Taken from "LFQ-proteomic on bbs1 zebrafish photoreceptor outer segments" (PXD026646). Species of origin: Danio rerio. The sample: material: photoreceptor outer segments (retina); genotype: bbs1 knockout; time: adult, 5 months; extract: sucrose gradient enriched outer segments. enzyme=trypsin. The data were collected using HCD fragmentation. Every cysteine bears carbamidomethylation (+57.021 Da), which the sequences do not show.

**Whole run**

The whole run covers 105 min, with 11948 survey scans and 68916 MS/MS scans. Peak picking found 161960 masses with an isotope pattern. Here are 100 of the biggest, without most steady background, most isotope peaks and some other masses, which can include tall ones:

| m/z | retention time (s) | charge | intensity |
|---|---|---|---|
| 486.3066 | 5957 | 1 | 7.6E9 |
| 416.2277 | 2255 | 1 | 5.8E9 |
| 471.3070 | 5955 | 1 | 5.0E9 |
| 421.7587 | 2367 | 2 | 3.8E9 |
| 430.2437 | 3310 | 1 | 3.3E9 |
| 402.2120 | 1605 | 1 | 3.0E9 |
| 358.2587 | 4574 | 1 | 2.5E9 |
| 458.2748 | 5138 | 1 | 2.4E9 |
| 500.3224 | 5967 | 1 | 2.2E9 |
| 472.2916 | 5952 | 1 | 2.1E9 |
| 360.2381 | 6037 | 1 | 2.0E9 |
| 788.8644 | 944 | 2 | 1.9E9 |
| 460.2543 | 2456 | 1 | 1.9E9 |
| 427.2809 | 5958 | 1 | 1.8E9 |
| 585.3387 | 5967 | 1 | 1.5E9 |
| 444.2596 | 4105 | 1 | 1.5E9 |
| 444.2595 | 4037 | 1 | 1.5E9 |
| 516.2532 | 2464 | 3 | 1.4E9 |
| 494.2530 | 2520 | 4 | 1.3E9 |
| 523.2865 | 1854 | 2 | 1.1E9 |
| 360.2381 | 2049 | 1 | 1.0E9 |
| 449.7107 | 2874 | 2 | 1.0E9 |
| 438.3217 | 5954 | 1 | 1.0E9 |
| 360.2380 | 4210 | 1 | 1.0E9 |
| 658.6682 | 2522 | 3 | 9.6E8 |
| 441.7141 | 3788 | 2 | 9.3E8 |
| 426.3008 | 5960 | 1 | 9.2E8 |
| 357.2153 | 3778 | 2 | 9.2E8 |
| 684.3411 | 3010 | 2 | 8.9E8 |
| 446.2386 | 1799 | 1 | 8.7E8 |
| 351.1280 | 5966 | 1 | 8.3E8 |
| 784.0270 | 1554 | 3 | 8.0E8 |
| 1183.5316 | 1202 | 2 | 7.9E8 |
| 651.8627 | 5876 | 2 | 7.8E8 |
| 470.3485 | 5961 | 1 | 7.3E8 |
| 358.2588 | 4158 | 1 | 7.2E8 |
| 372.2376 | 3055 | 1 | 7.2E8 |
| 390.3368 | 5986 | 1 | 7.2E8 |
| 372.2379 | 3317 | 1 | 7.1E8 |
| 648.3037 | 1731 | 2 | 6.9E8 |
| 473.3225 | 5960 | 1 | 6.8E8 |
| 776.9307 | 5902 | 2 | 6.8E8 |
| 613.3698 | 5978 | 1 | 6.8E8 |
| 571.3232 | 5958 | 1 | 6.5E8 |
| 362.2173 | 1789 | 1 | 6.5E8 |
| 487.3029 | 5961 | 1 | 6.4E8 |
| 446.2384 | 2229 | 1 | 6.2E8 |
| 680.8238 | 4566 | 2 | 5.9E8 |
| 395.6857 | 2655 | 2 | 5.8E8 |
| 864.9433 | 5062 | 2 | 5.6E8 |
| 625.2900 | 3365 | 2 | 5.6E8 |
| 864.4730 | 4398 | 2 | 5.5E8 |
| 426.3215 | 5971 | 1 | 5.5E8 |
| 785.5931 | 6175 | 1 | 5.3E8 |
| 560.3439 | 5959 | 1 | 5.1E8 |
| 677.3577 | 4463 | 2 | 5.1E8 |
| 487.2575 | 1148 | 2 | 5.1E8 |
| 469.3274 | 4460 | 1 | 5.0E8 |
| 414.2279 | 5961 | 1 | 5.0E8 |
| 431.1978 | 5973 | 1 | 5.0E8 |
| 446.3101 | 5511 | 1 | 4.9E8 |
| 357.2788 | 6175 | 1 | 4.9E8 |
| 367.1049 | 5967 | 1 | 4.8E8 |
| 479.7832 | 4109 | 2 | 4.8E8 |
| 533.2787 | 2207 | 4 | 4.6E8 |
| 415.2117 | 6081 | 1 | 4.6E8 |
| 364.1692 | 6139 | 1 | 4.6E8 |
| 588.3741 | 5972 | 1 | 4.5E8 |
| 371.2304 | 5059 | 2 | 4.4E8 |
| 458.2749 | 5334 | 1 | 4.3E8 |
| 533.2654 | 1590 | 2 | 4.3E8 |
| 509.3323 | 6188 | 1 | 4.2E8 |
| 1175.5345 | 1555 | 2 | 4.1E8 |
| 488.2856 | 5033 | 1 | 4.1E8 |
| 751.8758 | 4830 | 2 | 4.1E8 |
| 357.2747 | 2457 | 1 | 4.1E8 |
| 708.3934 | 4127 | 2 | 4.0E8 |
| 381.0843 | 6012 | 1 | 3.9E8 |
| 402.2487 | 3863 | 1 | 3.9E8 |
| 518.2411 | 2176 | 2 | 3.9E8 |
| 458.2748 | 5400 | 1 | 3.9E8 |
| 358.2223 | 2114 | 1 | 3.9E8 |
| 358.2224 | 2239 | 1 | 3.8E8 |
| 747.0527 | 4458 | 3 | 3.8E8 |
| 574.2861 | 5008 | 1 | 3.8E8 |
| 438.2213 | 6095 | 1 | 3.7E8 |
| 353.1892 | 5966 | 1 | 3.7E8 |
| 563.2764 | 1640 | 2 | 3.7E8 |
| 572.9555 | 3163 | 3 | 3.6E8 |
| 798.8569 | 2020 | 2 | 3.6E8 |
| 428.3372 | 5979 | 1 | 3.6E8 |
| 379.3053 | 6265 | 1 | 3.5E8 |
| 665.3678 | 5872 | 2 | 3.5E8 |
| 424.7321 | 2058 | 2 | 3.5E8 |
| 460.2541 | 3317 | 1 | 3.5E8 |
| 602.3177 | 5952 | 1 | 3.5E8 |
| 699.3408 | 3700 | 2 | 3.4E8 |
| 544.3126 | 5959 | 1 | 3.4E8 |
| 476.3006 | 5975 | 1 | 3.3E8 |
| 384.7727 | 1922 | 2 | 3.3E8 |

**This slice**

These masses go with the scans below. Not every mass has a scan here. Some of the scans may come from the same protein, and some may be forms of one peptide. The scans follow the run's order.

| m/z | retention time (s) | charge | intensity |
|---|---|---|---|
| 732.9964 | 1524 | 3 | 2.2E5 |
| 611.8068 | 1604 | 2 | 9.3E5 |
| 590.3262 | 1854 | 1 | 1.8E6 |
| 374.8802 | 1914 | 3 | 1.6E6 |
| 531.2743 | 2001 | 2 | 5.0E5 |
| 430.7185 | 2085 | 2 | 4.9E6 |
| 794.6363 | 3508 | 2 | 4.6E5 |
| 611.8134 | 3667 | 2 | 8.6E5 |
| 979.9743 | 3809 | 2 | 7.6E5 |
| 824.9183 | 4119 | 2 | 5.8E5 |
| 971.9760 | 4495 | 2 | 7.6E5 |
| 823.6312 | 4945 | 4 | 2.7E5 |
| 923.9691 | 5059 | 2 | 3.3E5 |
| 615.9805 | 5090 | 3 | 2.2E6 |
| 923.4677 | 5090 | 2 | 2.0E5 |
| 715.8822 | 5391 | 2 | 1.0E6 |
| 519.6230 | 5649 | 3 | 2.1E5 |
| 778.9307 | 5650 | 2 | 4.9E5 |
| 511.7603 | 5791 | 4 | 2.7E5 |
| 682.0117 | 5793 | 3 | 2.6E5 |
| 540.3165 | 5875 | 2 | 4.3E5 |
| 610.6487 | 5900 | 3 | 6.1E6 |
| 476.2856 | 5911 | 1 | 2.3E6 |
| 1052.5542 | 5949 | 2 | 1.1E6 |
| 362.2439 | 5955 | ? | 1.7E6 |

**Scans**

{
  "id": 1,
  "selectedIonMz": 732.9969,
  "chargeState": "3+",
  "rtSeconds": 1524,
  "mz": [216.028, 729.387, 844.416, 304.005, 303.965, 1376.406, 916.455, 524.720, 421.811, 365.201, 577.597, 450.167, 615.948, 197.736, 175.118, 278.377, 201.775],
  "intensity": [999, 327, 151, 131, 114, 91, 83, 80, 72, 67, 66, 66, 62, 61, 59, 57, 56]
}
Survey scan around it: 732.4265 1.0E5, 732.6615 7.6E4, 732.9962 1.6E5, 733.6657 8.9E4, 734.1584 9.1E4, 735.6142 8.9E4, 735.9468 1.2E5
Ions assigned: 175.118 (y1) | 365.201 (y7++) | 524.720 (b10-H2O++) | 729.387 (y7) | 844.416 (y8)
Best hit: KAEDEM(+15.99)SGTTSQADPVDATAR picked at isotope +1, probability 60%
From: Phospholipid-transporting ATPase (atp8a2, A0AB32TK55), if the peptide is right

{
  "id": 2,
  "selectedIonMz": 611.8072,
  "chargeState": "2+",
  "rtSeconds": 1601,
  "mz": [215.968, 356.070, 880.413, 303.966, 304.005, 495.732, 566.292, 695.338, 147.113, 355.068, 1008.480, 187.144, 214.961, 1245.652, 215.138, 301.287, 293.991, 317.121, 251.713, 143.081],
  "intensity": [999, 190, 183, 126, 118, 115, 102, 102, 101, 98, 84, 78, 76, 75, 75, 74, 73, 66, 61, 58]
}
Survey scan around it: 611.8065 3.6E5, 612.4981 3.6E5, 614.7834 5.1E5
Ions assigned: 147.113 (y1) | 187.144 (a2) | 215.138 (b2) | 495.732 (y9-H2O++) | 566.292 (y5) | 695.338 (y6) | 880.413 (y8) | 1008.480 (y9)
Best hit: ITQNAEGFNTK, probability 99%
From: Phospholipid-transporting ATPase (atp8a2, A0AB32TK55)

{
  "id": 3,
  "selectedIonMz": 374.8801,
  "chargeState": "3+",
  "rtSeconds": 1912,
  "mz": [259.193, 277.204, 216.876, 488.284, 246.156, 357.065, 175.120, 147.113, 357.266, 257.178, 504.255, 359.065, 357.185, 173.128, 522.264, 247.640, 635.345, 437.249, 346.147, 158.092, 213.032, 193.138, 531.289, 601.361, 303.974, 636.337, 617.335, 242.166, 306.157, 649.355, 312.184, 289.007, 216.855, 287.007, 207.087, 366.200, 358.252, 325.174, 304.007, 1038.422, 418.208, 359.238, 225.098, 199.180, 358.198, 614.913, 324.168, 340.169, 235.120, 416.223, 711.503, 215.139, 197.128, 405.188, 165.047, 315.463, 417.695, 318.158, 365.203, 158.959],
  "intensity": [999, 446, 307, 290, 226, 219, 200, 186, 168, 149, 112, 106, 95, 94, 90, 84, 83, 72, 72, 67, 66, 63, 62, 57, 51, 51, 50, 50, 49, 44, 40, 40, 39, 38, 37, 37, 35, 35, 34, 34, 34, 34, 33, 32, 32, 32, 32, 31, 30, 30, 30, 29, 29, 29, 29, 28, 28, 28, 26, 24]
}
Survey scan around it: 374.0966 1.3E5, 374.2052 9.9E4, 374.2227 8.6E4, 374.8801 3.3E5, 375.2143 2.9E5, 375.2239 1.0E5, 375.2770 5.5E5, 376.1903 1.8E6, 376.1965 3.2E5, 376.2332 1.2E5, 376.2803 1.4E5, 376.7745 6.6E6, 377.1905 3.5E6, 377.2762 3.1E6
Ions assigned: 158.092 (y1-NH3) | 175.120 (y1) | 246.156 (y2) | 306.157 (int(HSV-H2O)) | 318.158 (b3-H2O) | 324.168 (int(HSV)) | 357.185 (y3-H2O) | 405.188 (b4-H2O) | 437.249 (int(HSVI)) | 488.284 (y4) | 504.255 (b5-H2O) | 522.264 (b5) | 601.361 (y5) | 617.335 (b6-H2O) | 635.345 (b6)
Best hit: TPHSVIIEAR, probability 80%
From: Phospholipid-transporting ATPase (atp8a2, A0AB32TK55), if the peptide is right

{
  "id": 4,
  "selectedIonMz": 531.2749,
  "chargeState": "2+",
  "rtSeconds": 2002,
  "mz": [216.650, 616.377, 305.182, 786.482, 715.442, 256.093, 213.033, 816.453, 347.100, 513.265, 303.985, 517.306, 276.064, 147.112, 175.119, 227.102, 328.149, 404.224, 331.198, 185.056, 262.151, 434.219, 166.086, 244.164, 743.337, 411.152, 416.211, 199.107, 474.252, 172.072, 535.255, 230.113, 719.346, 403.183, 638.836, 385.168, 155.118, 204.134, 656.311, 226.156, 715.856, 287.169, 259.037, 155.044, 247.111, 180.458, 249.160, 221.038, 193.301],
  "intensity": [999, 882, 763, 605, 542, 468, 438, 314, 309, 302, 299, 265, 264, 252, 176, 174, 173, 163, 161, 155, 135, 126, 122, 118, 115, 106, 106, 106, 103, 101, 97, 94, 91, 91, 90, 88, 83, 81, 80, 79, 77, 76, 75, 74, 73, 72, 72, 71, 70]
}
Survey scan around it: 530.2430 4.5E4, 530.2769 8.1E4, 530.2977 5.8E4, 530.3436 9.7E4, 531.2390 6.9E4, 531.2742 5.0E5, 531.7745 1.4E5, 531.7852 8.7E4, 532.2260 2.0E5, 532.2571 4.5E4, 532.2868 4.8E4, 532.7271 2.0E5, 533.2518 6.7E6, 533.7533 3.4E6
Ions assigned: 175.119 (y1) | 276.064 (b2) | 347.100 (b3) | 404.224 (y3) | 517.306 (y4) | 616.377 (y5) | 715.442 (y6) | 786.482 (y7)
Best hit: DCAVVITQR, probability 99%
From: Proteasome subunit alpha type (psma6a, Q7SXN6)

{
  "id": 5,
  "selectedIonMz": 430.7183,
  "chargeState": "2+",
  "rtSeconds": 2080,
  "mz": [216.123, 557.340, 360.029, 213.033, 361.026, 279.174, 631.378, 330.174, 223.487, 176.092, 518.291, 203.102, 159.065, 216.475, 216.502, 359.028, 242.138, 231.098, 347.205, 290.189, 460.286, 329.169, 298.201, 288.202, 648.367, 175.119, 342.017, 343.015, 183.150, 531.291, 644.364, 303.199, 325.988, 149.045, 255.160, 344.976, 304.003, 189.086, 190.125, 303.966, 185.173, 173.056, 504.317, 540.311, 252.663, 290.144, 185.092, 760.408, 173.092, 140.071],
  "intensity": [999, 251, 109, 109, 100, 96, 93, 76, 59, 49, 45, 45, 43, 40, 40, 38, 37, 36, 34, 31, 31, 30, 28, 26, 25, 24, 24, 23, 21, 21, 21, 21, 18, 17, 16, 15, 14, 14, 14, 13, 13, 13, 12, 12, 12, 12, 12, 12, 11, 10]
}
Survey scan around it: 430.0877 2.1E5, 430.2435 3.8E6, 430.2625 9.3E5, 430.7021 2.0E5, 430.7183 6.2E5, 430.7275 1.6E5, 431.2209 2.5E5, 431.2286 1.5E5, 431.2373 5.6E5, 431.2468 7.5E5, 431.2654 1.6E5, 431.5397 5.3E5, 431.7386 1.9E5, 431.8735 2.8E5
Ions assigned: 173.056 (b2) | 175.119 (y1) | 279.174 (y5++) | 330.174 (y3-NH3) | 347.205 (y3) | 460.286 (y4) | 540.311 (y5-NH3) | 557.340 (y5)
Best hit: DGMPLTAR, probability 99%
From: Peroxiredoxin-6 (prdx6, Q6PBK9)

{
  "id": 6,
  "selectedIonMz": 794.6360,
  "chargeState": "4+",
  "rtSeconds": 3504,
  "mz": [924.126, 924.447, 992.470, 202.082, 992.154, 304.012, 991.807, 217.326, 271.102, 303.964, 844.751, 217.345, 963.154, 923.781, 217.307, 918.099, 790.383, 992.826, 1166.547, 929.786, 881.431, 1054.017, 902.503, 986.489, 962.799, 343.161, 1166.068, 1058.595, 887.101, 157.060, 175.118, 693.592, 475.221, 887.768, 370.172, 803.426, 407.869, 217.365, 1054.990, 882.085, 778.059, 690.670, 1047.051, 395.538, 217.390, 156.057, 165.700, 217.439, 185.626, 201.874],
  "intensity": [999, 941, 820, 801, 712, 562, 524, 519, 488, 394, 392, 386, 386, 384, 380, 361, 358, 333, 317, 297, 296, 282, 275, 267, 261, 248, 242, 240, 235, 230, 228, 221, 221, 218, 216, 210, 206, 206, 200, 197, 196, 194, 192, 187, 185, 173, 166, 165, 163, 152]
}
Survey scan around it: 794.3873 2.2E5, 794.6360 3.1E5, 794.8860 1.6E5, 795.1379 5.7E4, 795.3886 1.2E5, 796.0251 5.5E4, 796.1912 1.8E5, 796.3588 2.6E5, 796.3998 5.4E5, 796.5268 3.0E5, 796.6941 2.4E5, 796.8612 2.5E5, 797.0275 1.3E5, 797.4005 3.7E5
Ions assigned: 175.118 (y1) | 202.082 (b2) | 271.102 (b3-H2O) | 370.172 (b4-H2O) | 803.426 (y7) | 887.101 (y24+++) | 902.503 (y8) | 929.786 (y25+++) | 962.799 (y26+++) | 991.807 (y27+++) | 1054.017 (y19++) | 1058.595 (y10) | 1166.068 (y21++)
Best hit: SNSVQQTVSHGYAFSQEEHGVVSQSQVVR picked at isotope +1, probability 90%
From: Phospholipid-transporting ATPase (atp8a2, A0AB32TK55)

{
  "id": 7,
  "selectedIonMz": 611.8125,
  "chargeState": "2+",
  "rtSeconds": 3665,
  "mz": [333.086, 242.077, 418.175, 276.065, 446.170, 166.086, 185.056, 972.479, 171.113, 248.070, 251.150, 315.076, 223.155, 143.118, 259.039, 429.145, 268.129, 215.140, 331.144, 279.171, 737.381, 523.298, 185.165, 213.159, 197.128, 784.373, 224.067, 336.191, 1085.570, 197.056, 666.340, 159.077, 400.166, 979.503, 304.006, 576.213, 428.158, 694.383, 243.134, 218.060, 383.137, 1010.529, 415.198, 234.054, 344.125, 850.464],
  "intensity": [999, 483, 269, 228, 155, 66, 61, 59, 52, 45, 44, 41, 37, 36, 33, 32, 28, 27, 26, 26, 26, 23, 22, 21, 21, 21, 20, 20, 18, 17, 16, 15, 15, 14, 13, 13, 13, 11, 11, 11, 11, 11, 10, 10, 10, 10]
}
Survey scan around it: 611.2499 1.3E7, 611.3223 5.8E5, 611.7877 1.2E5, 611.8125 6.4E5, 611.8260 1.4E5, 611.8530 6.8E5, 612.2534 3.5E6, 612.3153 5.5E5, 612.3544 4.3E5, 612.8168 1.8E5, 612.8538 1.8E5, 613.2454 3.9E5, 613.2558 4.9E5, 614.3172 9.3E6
Ions assigned: 223.155 (a2) | 251.150 (b2) | 694.383 (y6) | 972.479 (y8) | 1085.570 (y9)
Best hit: HLYDFTGTLR, probability 90%
From: Phospholipid-transporting ATPase (atp8a2, A0AB32TK55)

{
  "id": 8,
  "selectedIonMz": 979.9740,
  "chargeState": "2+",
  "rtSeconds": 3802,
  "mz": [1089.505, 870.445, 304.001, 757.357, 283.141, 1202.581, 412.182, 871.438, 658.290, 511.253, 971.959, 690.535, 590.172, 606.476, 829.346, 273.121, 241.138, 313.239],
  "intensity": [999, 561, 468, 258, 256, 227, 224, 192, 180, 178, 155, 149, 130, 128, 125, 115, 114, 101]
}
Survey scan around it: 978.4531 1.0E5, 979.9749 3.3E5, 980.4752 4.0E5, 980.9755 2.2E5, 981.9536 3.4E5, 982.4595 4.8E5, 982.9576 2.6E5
Ions assigned: 283.141 (b3) | 412.182 (b4) | 511.253 (b5) | 658.290 (b6) | 757.357 (b7) | 870.445 (b8) | 1089.505 (y10) | 1202.581 (y11)
Best hit: PGQEVM(+15.99)VIPSLSDEEANK, probability 90%
From: Peroxiredoxin-6 (prdx6, Q6PBK9)

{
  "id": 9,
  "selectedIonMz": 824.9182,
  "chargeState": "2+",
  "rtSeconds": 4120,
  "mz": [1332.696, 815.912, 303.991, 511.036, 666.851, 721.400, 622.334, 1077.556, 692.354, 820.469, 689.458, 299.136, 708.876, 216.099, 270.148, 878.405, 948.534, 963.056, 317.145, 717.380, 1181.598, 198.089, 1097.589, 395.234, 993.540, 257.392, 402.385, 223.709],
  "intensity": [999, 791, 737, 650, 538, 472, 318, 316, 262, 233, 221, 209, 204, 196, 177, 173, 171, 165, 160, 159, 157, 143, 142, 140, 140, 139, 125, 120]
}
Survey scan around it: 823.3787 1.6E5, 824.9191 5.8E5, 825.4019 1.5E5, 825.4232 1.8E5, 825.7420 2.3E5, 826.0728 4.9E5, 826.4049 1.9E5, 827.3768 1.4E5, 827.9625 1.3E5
Ions assigned: 198.089 (b2-H2O) | 216.099 (b2) | 299.136 (b3-H2O) | 317.145 (b3) | 622.334 (y5) | 666.851 (y12++) | 717.380 (y13++) | 721.400 (y6) | 815.912 (prec-H2O++) | 820.469 (y7) | 948.534 (y8) | 1077.556 (y9) | 1181.598 (b12-H2O) | 1332.696 (y12)
Best hit: QSTPSAEQVVATFQR, probability 99%
From: Prefoldin subunit 2 (pfdn2, Q1JPY6)

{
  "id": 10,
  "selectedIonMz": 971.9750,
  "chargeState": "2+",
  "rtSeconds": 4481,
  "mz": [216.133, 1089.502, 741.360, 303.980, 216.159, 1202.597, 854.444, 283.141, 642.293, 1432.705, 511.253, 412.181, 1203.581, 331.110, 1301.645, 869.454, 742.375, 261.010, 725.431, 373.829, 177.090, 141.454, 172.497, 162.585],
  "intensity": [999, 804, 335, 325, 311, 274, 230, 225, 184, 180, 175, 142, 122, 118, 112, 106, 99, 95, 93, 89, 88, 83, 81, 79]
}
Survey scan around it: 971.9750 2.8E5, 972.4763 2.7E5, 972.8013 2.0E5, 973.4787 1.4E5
Against scan 8, this peptide measures about 16.00 Da lighter. Recurring here: scan 8's b3, b4, b5, y10 and y11. Moved by the same mass: that scan's b6 to 642.293, b7 to 741.360, b8 to 854.444.
Ions assigned: 283.141 (b3) | 412.181 (b4) | 511.253 (b5) | 642.293 (b6) | 741.360 (b7) | 854.444 (b8) | 1089.502 (y10) | 1202.597 (y11) | 1301.645 (y12) | 1432.705 (y13)
Best hit: PGQEVMVIPSLSDEEANK, probability 90%
From: Peroxiredoxin-6 (prdx6, Q6PBK9)

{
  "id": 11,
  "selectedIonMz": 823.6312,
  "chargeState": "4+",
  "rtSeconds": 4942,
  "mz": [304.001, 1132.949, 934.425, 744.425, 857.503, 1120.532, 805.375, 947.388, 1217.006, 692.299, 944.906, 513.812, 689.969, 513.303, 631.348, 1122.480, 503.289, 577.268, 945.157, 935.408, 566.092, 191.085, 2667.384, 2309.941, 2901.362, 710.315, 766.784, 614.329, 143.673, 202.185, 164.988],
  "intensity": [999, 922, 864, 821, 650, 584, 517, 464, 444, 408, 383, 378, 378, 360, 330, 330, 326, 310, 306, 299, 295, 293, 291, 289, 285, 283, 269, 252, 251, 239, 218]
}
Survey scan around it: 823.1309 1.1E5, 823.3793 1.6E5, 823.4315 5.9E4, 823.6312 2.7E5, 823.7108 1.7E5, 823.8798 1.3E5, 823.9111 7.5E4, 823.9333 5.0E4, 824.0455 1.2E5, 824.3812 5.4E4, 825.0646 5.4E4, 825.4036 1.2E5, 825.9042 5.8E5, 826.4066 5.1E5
Ions assigned: 191.085 (a2) | 503.289 (y4) | 513.303 (y9++) | 631.348 (y5) | 744.425 (y6) | 857.503 (y7) | 947.388 (b8) | 1132.949 (b20++) | 1217.006 (b22++)
Best hit: SMEDFSHLPSTSHNSTEFDDPALIQNIEK picked at isotope +2, probability 60%
From: Phospholipid-transporting ATPase (atp8a2, A0AB32TK55), if the peptide is right

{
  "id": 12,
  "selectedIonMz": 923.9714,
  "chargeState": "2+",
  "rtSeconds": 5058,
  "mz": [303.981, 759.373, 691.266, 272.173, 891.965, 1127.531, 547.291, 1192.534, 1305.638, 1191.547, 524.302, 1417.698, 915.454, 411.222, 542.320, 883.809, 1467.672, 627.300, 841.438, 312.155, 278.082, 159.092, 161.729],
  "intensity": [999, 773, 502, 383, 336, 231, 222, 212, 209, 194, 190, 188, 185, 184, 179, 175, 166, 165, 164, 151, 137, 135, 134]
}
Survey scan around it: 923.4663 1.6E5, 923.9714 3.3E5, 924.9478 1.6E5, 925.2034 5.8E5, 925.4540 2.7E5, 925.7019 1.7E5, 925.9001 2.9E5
Ions assigned: 542.320 (b5) | 547.291 (y4) | 759.373 (y6) | 1191.547 (y10)
Best hit: ELSVLLGM(+15.99)LDPDERDK picked at isotope +1, probability 90%
From: Peroxiredoxin-6 (prdx6, Q6PBK9)

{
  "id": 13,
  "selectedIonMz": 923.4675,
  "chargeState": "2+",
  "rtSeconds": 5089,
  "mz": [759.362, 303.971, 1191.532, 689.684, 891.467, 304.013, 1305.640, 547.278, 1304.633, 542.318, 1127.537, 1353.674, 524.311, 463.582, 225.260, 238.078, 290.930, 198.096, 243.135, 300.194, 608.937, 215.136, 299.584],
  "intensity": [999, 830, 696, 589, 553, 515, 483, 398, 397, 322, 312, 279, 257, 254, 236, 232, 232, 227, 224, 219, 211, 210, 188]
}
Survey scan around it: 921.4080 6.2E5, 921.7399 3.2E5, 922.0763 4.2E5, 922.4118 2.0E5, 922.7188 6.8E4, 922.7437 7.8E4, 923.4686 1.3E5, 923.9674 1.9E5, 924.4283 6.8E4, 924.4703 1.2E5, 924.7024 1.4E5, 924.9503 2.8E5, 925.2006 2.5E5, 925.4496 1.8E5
Ions assigned: 215.136 (a2) | 243.135 (b2) | 300.194 (int(LSV)) | 524.311 (b5-H2O) | 542.318 (b5) | 547.278 (y4) | 759.362 (y6) | 891.467 (prec-CH4SO++) | 1127.537 (y10-CH4SO) | 1191.532 (y10) | 1304.633 (y11) | 1305.640 (y11 13C)
Best hit: ELSVLLGM(+15.99)LDPDERDK, probability 90%
From: Peroxiredoxin-6 (prdx6, Q6PBK9)

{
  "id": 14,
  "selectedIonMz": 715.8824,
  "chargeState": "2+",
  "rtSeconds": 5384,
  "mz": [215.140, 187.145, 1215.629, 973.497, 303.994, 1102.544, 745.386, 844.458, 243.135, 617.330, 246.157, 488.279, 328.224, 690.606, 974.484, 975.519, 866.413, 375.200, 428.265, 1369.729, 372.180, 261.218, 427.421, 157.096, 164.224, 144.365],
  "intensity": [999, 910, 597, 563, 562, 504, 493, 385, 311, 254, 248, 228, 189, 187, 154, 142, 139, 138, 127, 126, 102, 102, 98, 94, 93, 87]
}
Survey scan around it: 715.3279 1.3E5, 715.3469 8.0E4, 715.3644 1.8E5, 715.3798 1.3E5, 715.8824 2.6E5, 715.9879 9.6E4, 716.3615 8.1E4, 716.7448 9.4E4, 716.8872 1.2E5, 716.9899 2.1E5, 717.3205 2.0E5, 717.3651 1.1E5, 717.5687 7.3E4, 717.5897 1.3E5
Ions assigned: 187.145 (a2) | 215.140 (b2) | 243.135 (int(LE)) | 246.157 (y2) | 328.224 (b3) | 372.180 (int(LEE)) | 375.200 (y3) | 488.279 (y4) | 617.330 (y5) | 745.386 (y6) | 844.458 (y7) | 973.497 (y8) | 1102.544 (y9) | 1215.629 (y10)
Best hit: TLLEEVQELEAR picked at isotope +1, probability 99%
From: Phospholipid-transporting ATPase (atp8a2, A0AB32TK55)

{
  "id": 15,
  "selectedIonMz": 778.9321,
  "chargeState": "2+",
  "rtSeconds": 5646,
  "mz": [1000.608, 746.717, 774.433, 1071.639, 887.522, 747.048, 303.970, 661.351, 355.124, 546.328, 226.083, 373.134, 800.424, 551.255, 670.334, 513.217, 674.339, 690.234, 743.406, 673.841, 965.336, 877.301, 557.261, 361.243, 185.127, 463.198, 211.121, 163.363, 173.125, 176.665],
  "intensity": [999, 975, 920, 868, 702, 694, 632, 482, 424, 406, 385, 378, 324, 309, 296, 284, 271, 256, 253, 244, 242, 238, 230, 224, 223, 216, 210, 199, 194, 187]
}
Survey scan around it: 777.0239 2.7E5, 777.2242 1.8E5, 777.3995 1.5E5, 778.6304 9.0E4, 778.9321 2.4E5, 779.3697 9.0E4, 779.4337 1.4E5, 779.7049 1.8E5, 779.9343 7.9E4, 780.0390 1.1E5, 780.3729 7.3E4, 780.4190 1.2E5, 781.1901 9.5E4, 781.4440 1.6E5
Ions assigned: 185.127 (int(LA)) | 226.083 (b2-H2O) | 355.124 (b3-H2O) | 361.243 (y3) | 373.134 (b3) | 546.328 (y5) | 557.261 (b5) | 661.351 (y6) | 670.334 (b6) | 774.433 (y7) | 887.522 (y8) | 1000.608 (y9) | 1071.639 (y10)
Best hit: ENELALIIDGQTLK, probability 99%
From: Phospholipid-transporting ATPase (atp8a2, A0AB32TK55)

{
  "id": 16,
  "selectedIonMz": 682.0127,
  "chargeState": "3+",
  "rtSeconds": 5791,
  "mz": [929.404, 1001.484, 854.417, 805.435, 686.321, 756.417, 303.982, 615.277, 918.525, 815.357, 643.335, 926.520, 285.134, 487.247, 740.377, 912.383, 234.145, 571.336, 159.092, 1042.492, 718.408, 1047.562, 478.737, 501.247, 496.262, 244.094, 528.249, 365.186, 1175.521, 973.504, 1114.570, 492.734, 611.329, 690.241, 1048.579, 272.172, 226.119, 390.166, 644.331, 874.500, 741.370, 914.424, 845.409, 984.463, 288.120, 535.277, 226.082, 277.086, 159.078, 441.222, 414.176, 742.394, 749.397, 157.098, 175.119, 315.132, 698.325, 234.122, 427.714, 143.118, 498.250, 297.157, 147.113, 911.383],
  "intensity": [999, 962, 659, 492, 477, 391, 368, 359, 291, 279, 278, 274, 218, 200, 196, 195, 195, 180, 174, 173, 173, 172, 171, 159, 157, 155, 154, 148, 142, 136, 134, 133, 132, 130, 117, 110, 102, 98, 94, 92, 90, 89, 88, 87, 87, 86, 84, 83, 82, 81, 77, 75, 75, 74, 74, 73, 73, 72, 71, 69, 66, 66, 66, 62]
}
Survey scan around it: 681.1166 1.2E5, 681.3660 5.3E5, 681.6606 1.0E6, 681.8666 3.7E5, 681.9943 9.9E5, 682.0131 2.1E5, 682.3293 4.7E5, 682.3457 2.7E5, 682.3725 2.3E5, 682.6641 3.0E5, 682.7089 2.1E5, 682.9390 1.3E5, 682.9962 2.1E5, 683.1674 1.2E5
Ions assigned: 159.092 (immonium W) | 175.119 (y1) | 272.172 (y2) | 285.134 (b2) | 414.176 (b3) | 496.262 (y4) | 643.335 (y5) | 742.394 (y13++) | 756.417 (y6) | 914.424 (b8-H2O) | 926.520 (y8) | 1175.521 (b10)
Best hit: FHEFLGNSWGILFSHPR, probability 99%
From: Peroxiredoxin-6 (prdx6, Q6PBK9)
Likely also present: GVFHGIENFINEASYMSK (3+, m/z 681.66): 147.113 (y1) | 157.098 (b2) | 234.145 (y2) | 365.186 (y3) | 441.222 (b4) | 498.250 (b5) | 528.249 (y4) | 611.329 (b6) | 615.277 (y5) | 686.321 (y6) | 740.377 (b7) | 815.357 (y7) | 854.417 (b8) | 929.404 (y8) | 1001.484 (b9) | 1042.492 (y9) | 1114.570 (b10)

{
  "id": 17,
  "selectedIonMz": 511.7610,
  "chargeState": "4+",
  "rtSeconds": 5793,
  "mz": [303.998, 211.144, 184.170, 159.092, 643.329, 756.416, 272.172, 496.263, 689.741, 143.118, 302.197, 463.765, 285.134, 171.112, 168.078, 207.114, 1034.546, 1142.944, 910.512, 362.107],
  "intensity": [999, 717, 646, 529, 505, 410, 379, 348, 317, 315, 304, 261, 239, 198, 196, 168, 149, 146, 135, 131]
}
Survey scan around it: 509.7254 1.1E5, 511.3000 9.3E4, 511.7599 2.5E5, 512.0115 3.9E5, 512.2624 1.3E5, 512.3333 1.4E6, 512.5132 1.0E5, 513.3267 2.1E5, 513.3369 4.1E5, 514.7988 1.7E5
The same neutral mass as scan 16, at another charge and at about the same time. Recurring here: scan 16's b2, y2, y4, y5 and y6.
Ions assigned: 159.092 (immonium W) | 272.172 (y2) | 285.134 (b2) | 463.765 (y8++) | 496.263 (y4) | 643.329 (y5) | 756.416 (y6)
Best hit: FHEFLGNSWGILFSHPR, probability 90%
From: Peroxiredoxin-6 (prdx6, Q6PBK9)

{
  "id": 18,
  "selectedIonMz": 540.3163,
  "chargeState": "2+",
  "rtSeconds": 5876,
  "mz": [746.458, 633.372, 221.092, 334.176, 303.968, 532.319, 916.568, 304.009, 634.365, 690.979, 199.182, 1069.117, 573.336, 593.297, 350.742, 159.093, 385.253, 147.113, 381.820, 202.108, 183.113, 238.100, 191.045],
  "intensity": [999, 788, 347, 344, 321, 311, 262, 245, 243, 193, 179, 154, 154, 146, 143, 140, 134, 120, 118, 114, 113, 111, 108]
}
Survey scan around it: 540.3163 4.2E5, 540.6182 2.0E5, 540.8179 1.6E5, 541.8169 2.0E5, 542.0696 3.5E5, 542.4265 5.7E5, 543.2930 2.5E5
Ions assigned: 221.092 (b2) | 334.176 (b3) | 385.253 (y3) | 532.319 (y4) | 633.372 (y5) | 746.458 (y6) | 916.568 (y8)
Best hit: YGILTFLPR, probability 99%
From: Phospholipid-transporting ATPase (atp8a2, A0AB32TK55)

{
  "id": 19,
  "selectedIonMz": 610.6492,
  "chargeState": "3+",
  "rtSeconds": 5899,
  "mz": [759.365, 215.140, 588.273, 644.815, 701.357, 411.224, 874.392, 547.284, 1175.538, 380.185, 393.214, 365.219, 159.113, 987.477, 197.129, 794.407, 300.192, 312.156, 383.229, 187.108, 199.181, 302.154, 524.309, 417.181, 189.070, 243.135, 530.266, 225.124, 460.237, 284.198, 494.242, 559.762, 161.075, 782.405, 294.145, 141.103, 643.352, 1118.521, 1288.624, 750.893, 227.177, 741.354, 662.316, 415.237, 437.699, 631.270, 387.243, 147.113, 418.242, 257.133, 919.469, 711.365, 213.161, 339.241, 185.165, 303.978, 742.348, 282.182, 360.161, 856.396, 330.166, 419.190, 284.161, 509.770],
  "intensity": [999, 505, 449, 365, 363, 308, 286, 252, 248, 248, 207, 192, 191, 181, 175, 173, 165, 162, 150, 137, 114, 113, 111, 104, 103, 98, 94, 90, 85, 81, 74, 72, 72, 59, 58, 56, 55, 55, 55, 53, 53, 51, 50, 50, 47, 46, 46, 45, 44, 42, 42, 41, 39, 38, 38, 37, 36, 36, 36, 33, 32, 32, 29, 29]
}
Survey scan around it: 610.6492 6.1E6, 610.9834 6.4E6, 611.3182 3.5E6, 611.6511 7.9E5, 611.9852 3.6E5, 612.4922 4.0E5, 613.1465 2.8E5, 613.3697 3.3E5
Relative to scan 13, the neutral mass is about 15.99 Da lighter. Shared peaks include scan 13's b2, y4 and y6. Shifted by that mass: scan 13's y10 to 1175.538, y11 to 1288.624.
Ions assigned: 147.113 (y1) | 159.113 (int(SV-CO)) | 161.075 (int(GM-CO)) | 185.165 (int(VL-CO)) | 187.108 (int(SV)) | 189.070 (int(GM)) | 199.181 (int(LL-CO)) | 213.161 (int(VL)) | 215.140 (a2) | 225.124 (b2-H2O) | 227.177 (int(LL)) | 243.135 (b2) | 282.182 (int(LSV-H2O)) | 284.198 (int(LLG)) | 300.192 (int(LSV)) | 302.154 (int(LGM)) | 312.156 (b3-H2O) | 330.166 (b3) | 360.161 (int(MLD)) | 380.185 (y6++) | 411.224 (b4-H2O) | 415.237 (int(LLGM)) | 417.181 (int(GMLD)) | 418.242 (y3) | 437.699 (y7++) | 494.242 (y8++) | 524.309 (b5-H2O) | 547.284 (y4) | 559.762 (y9++) | 588.273 (y10++) | 644.815 (y11++) | 662.316 (y5) | 701.357 (y12++) | 741.354 (y6-H2O) | 750.893 (y13++) | 759.365 (y6) | 794.407 (y14++) | 874.392 (y7) | 987.477 (y8) | 1118.521 (y9) | 1175.538 (y10) | 1288.624 (y11)
Best hit: ELSVLLGMLDPDERDK, probability 99%
From: Peroxiredoxin-6 (prdx6, Q6PBK9)

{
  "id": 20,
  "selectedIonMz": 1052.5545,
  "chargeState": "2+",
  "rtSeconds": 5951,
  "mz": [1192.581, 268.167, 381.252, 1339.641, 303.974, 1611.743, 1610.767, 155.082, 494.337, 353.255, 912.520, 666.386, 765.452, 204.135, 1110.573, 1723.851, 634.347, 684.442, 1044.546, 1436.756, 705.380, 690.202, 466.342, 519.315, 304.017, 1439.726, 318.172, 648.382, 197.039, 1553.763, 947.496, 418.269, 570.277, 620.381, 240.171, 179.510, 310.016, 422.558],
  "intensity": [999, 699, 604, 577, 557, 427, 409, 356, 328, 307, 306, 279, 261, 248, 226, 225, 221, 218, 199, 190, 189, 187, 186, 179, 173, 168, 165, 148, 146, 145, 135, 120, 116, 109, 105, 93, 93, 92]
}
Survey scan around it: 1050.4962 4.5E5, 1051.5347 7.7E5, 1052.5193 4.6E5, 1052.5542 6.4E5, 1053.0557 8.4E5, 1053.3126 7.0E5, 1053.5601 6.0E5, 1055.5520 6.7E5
Ions assigned: 155.082 (b2) | 204.135 (y2) | 240.171 (a3) | 268.167 (b3) | 353.255 (a4) | 381.252 (b4) | 418.269 (y4) | 466.342 (a5) | 494.337 (b5) | 519.315 (y5) | 634.347 (y6) | 648.382 (b7-H2O) | 666.386 (b7) | 705.380 (y7) | 765.452 (b8) | 912.520 (b9) | 1192.581 (y11) | 1339.641 (y12) | 1553.763 (y14) | 1610.767 (y15) | 1723.851 (y16)
Best hit: PGILLGDVFPNFEADTTIGK, probability 99%
From: Peroxiredoxin-6 (prdx6, Q6PBK9)

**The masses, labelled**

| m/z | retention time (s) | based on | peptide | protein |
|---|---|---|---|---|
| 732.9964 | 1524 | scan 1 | KAEDEM(+15.99)SGTTSQADPVDATAR picked at isotope +1 (uncertain) | atp8a2, if the peptide is right |
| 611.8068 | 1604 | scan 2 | ITQNAEGFNTK | atp8a2 |
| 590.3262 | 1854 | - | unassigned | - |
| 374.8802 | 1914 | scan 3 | TPHSVIIEAR (uncertain) | atp8a2, if the peptide is right |
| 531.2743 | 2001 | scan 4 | DCAVVITQR | psma6a |
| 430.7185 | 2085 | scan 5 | DGMPLTAR | prdx6 |
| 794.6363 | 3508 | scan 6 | SNSVQQTVSHGYAFSQEEHGVVSQSQVVR picked at isotope +1 | atp8a2 |
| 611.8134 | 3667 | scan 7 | HLYDFTGTLR | atp8a2 |
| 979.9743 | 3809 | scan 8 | PGQEVM(+15.99)VIPSLSDEEANK | prdx6 |
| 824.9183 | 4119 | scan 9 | QSTPSAEQVVATFQR | pfdn2 |
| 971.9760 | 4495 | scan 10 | PGQEVMVIPSLSDEEANK | prdx6 |
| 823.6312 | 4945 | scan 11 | SMEDFSHLPSTSHNSTEFDDPALIQNIEK picked at isotope +2 (uncertain) | atp8a2, if the peptide is right |
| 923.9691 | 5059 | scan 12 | ELSVLLGM(+15.99)LDPDERDK picked at isotope +1 | prdx6 |
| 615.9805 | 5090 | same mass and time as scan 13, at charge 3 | ELSVLLGM(+15.99)LDPDERDK | prdx6 |
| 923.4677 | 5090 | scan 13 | ELSVLLGM(+15.99)LDPDERDK | prdx6 |
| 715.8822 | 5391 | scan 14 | TLLEEVQELEAR picked at isotope +1 | atp8a2 |
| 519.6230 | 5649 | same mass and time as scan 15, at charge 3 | ENELALIIDGQTLK | atp8a2 |
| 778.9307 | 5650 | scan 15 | ENELALIIDGQTLK | atp8a2 |
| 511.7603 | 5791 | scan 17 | FHEFLGNSWGILFSHPR | prdx6 |
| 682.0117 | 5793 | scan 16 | FHEFLGNSWGILFSHPR | prdx6 |
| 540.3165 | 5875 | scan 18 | YGILTFLPR | atp8a2 |
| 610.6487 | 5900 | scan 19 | ELSVLLGMLDPDERDK | prdx6 |
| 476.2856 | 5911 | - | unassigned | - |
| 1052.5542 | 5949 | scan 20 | PGILLGDVFPNFEADTTIGK | prdx6 |
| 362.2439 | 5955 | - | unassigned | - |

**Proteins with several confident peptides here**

- Scans 2, 6, 7, 14, 15 and 18: 6 peptides of Phospholipid-transporting ATPase (atp8a2, A0AB32TK55). These scans cover residues 113-121, 281-290, 793-806, 985-995, 1135-1146 and 1184-1212 of its 1223 residues. Scans 1, 3 and 11 may belong here too.
- Scans 5, 8, 10, 12, 13, 16, 17, 19 and 20: 5 peptides of Peroxiredoxin-6 (prdx6, Q6PBK9). These scans cover residues 2-21, 24-40, 108-131 and 182-199 of its 222 residues.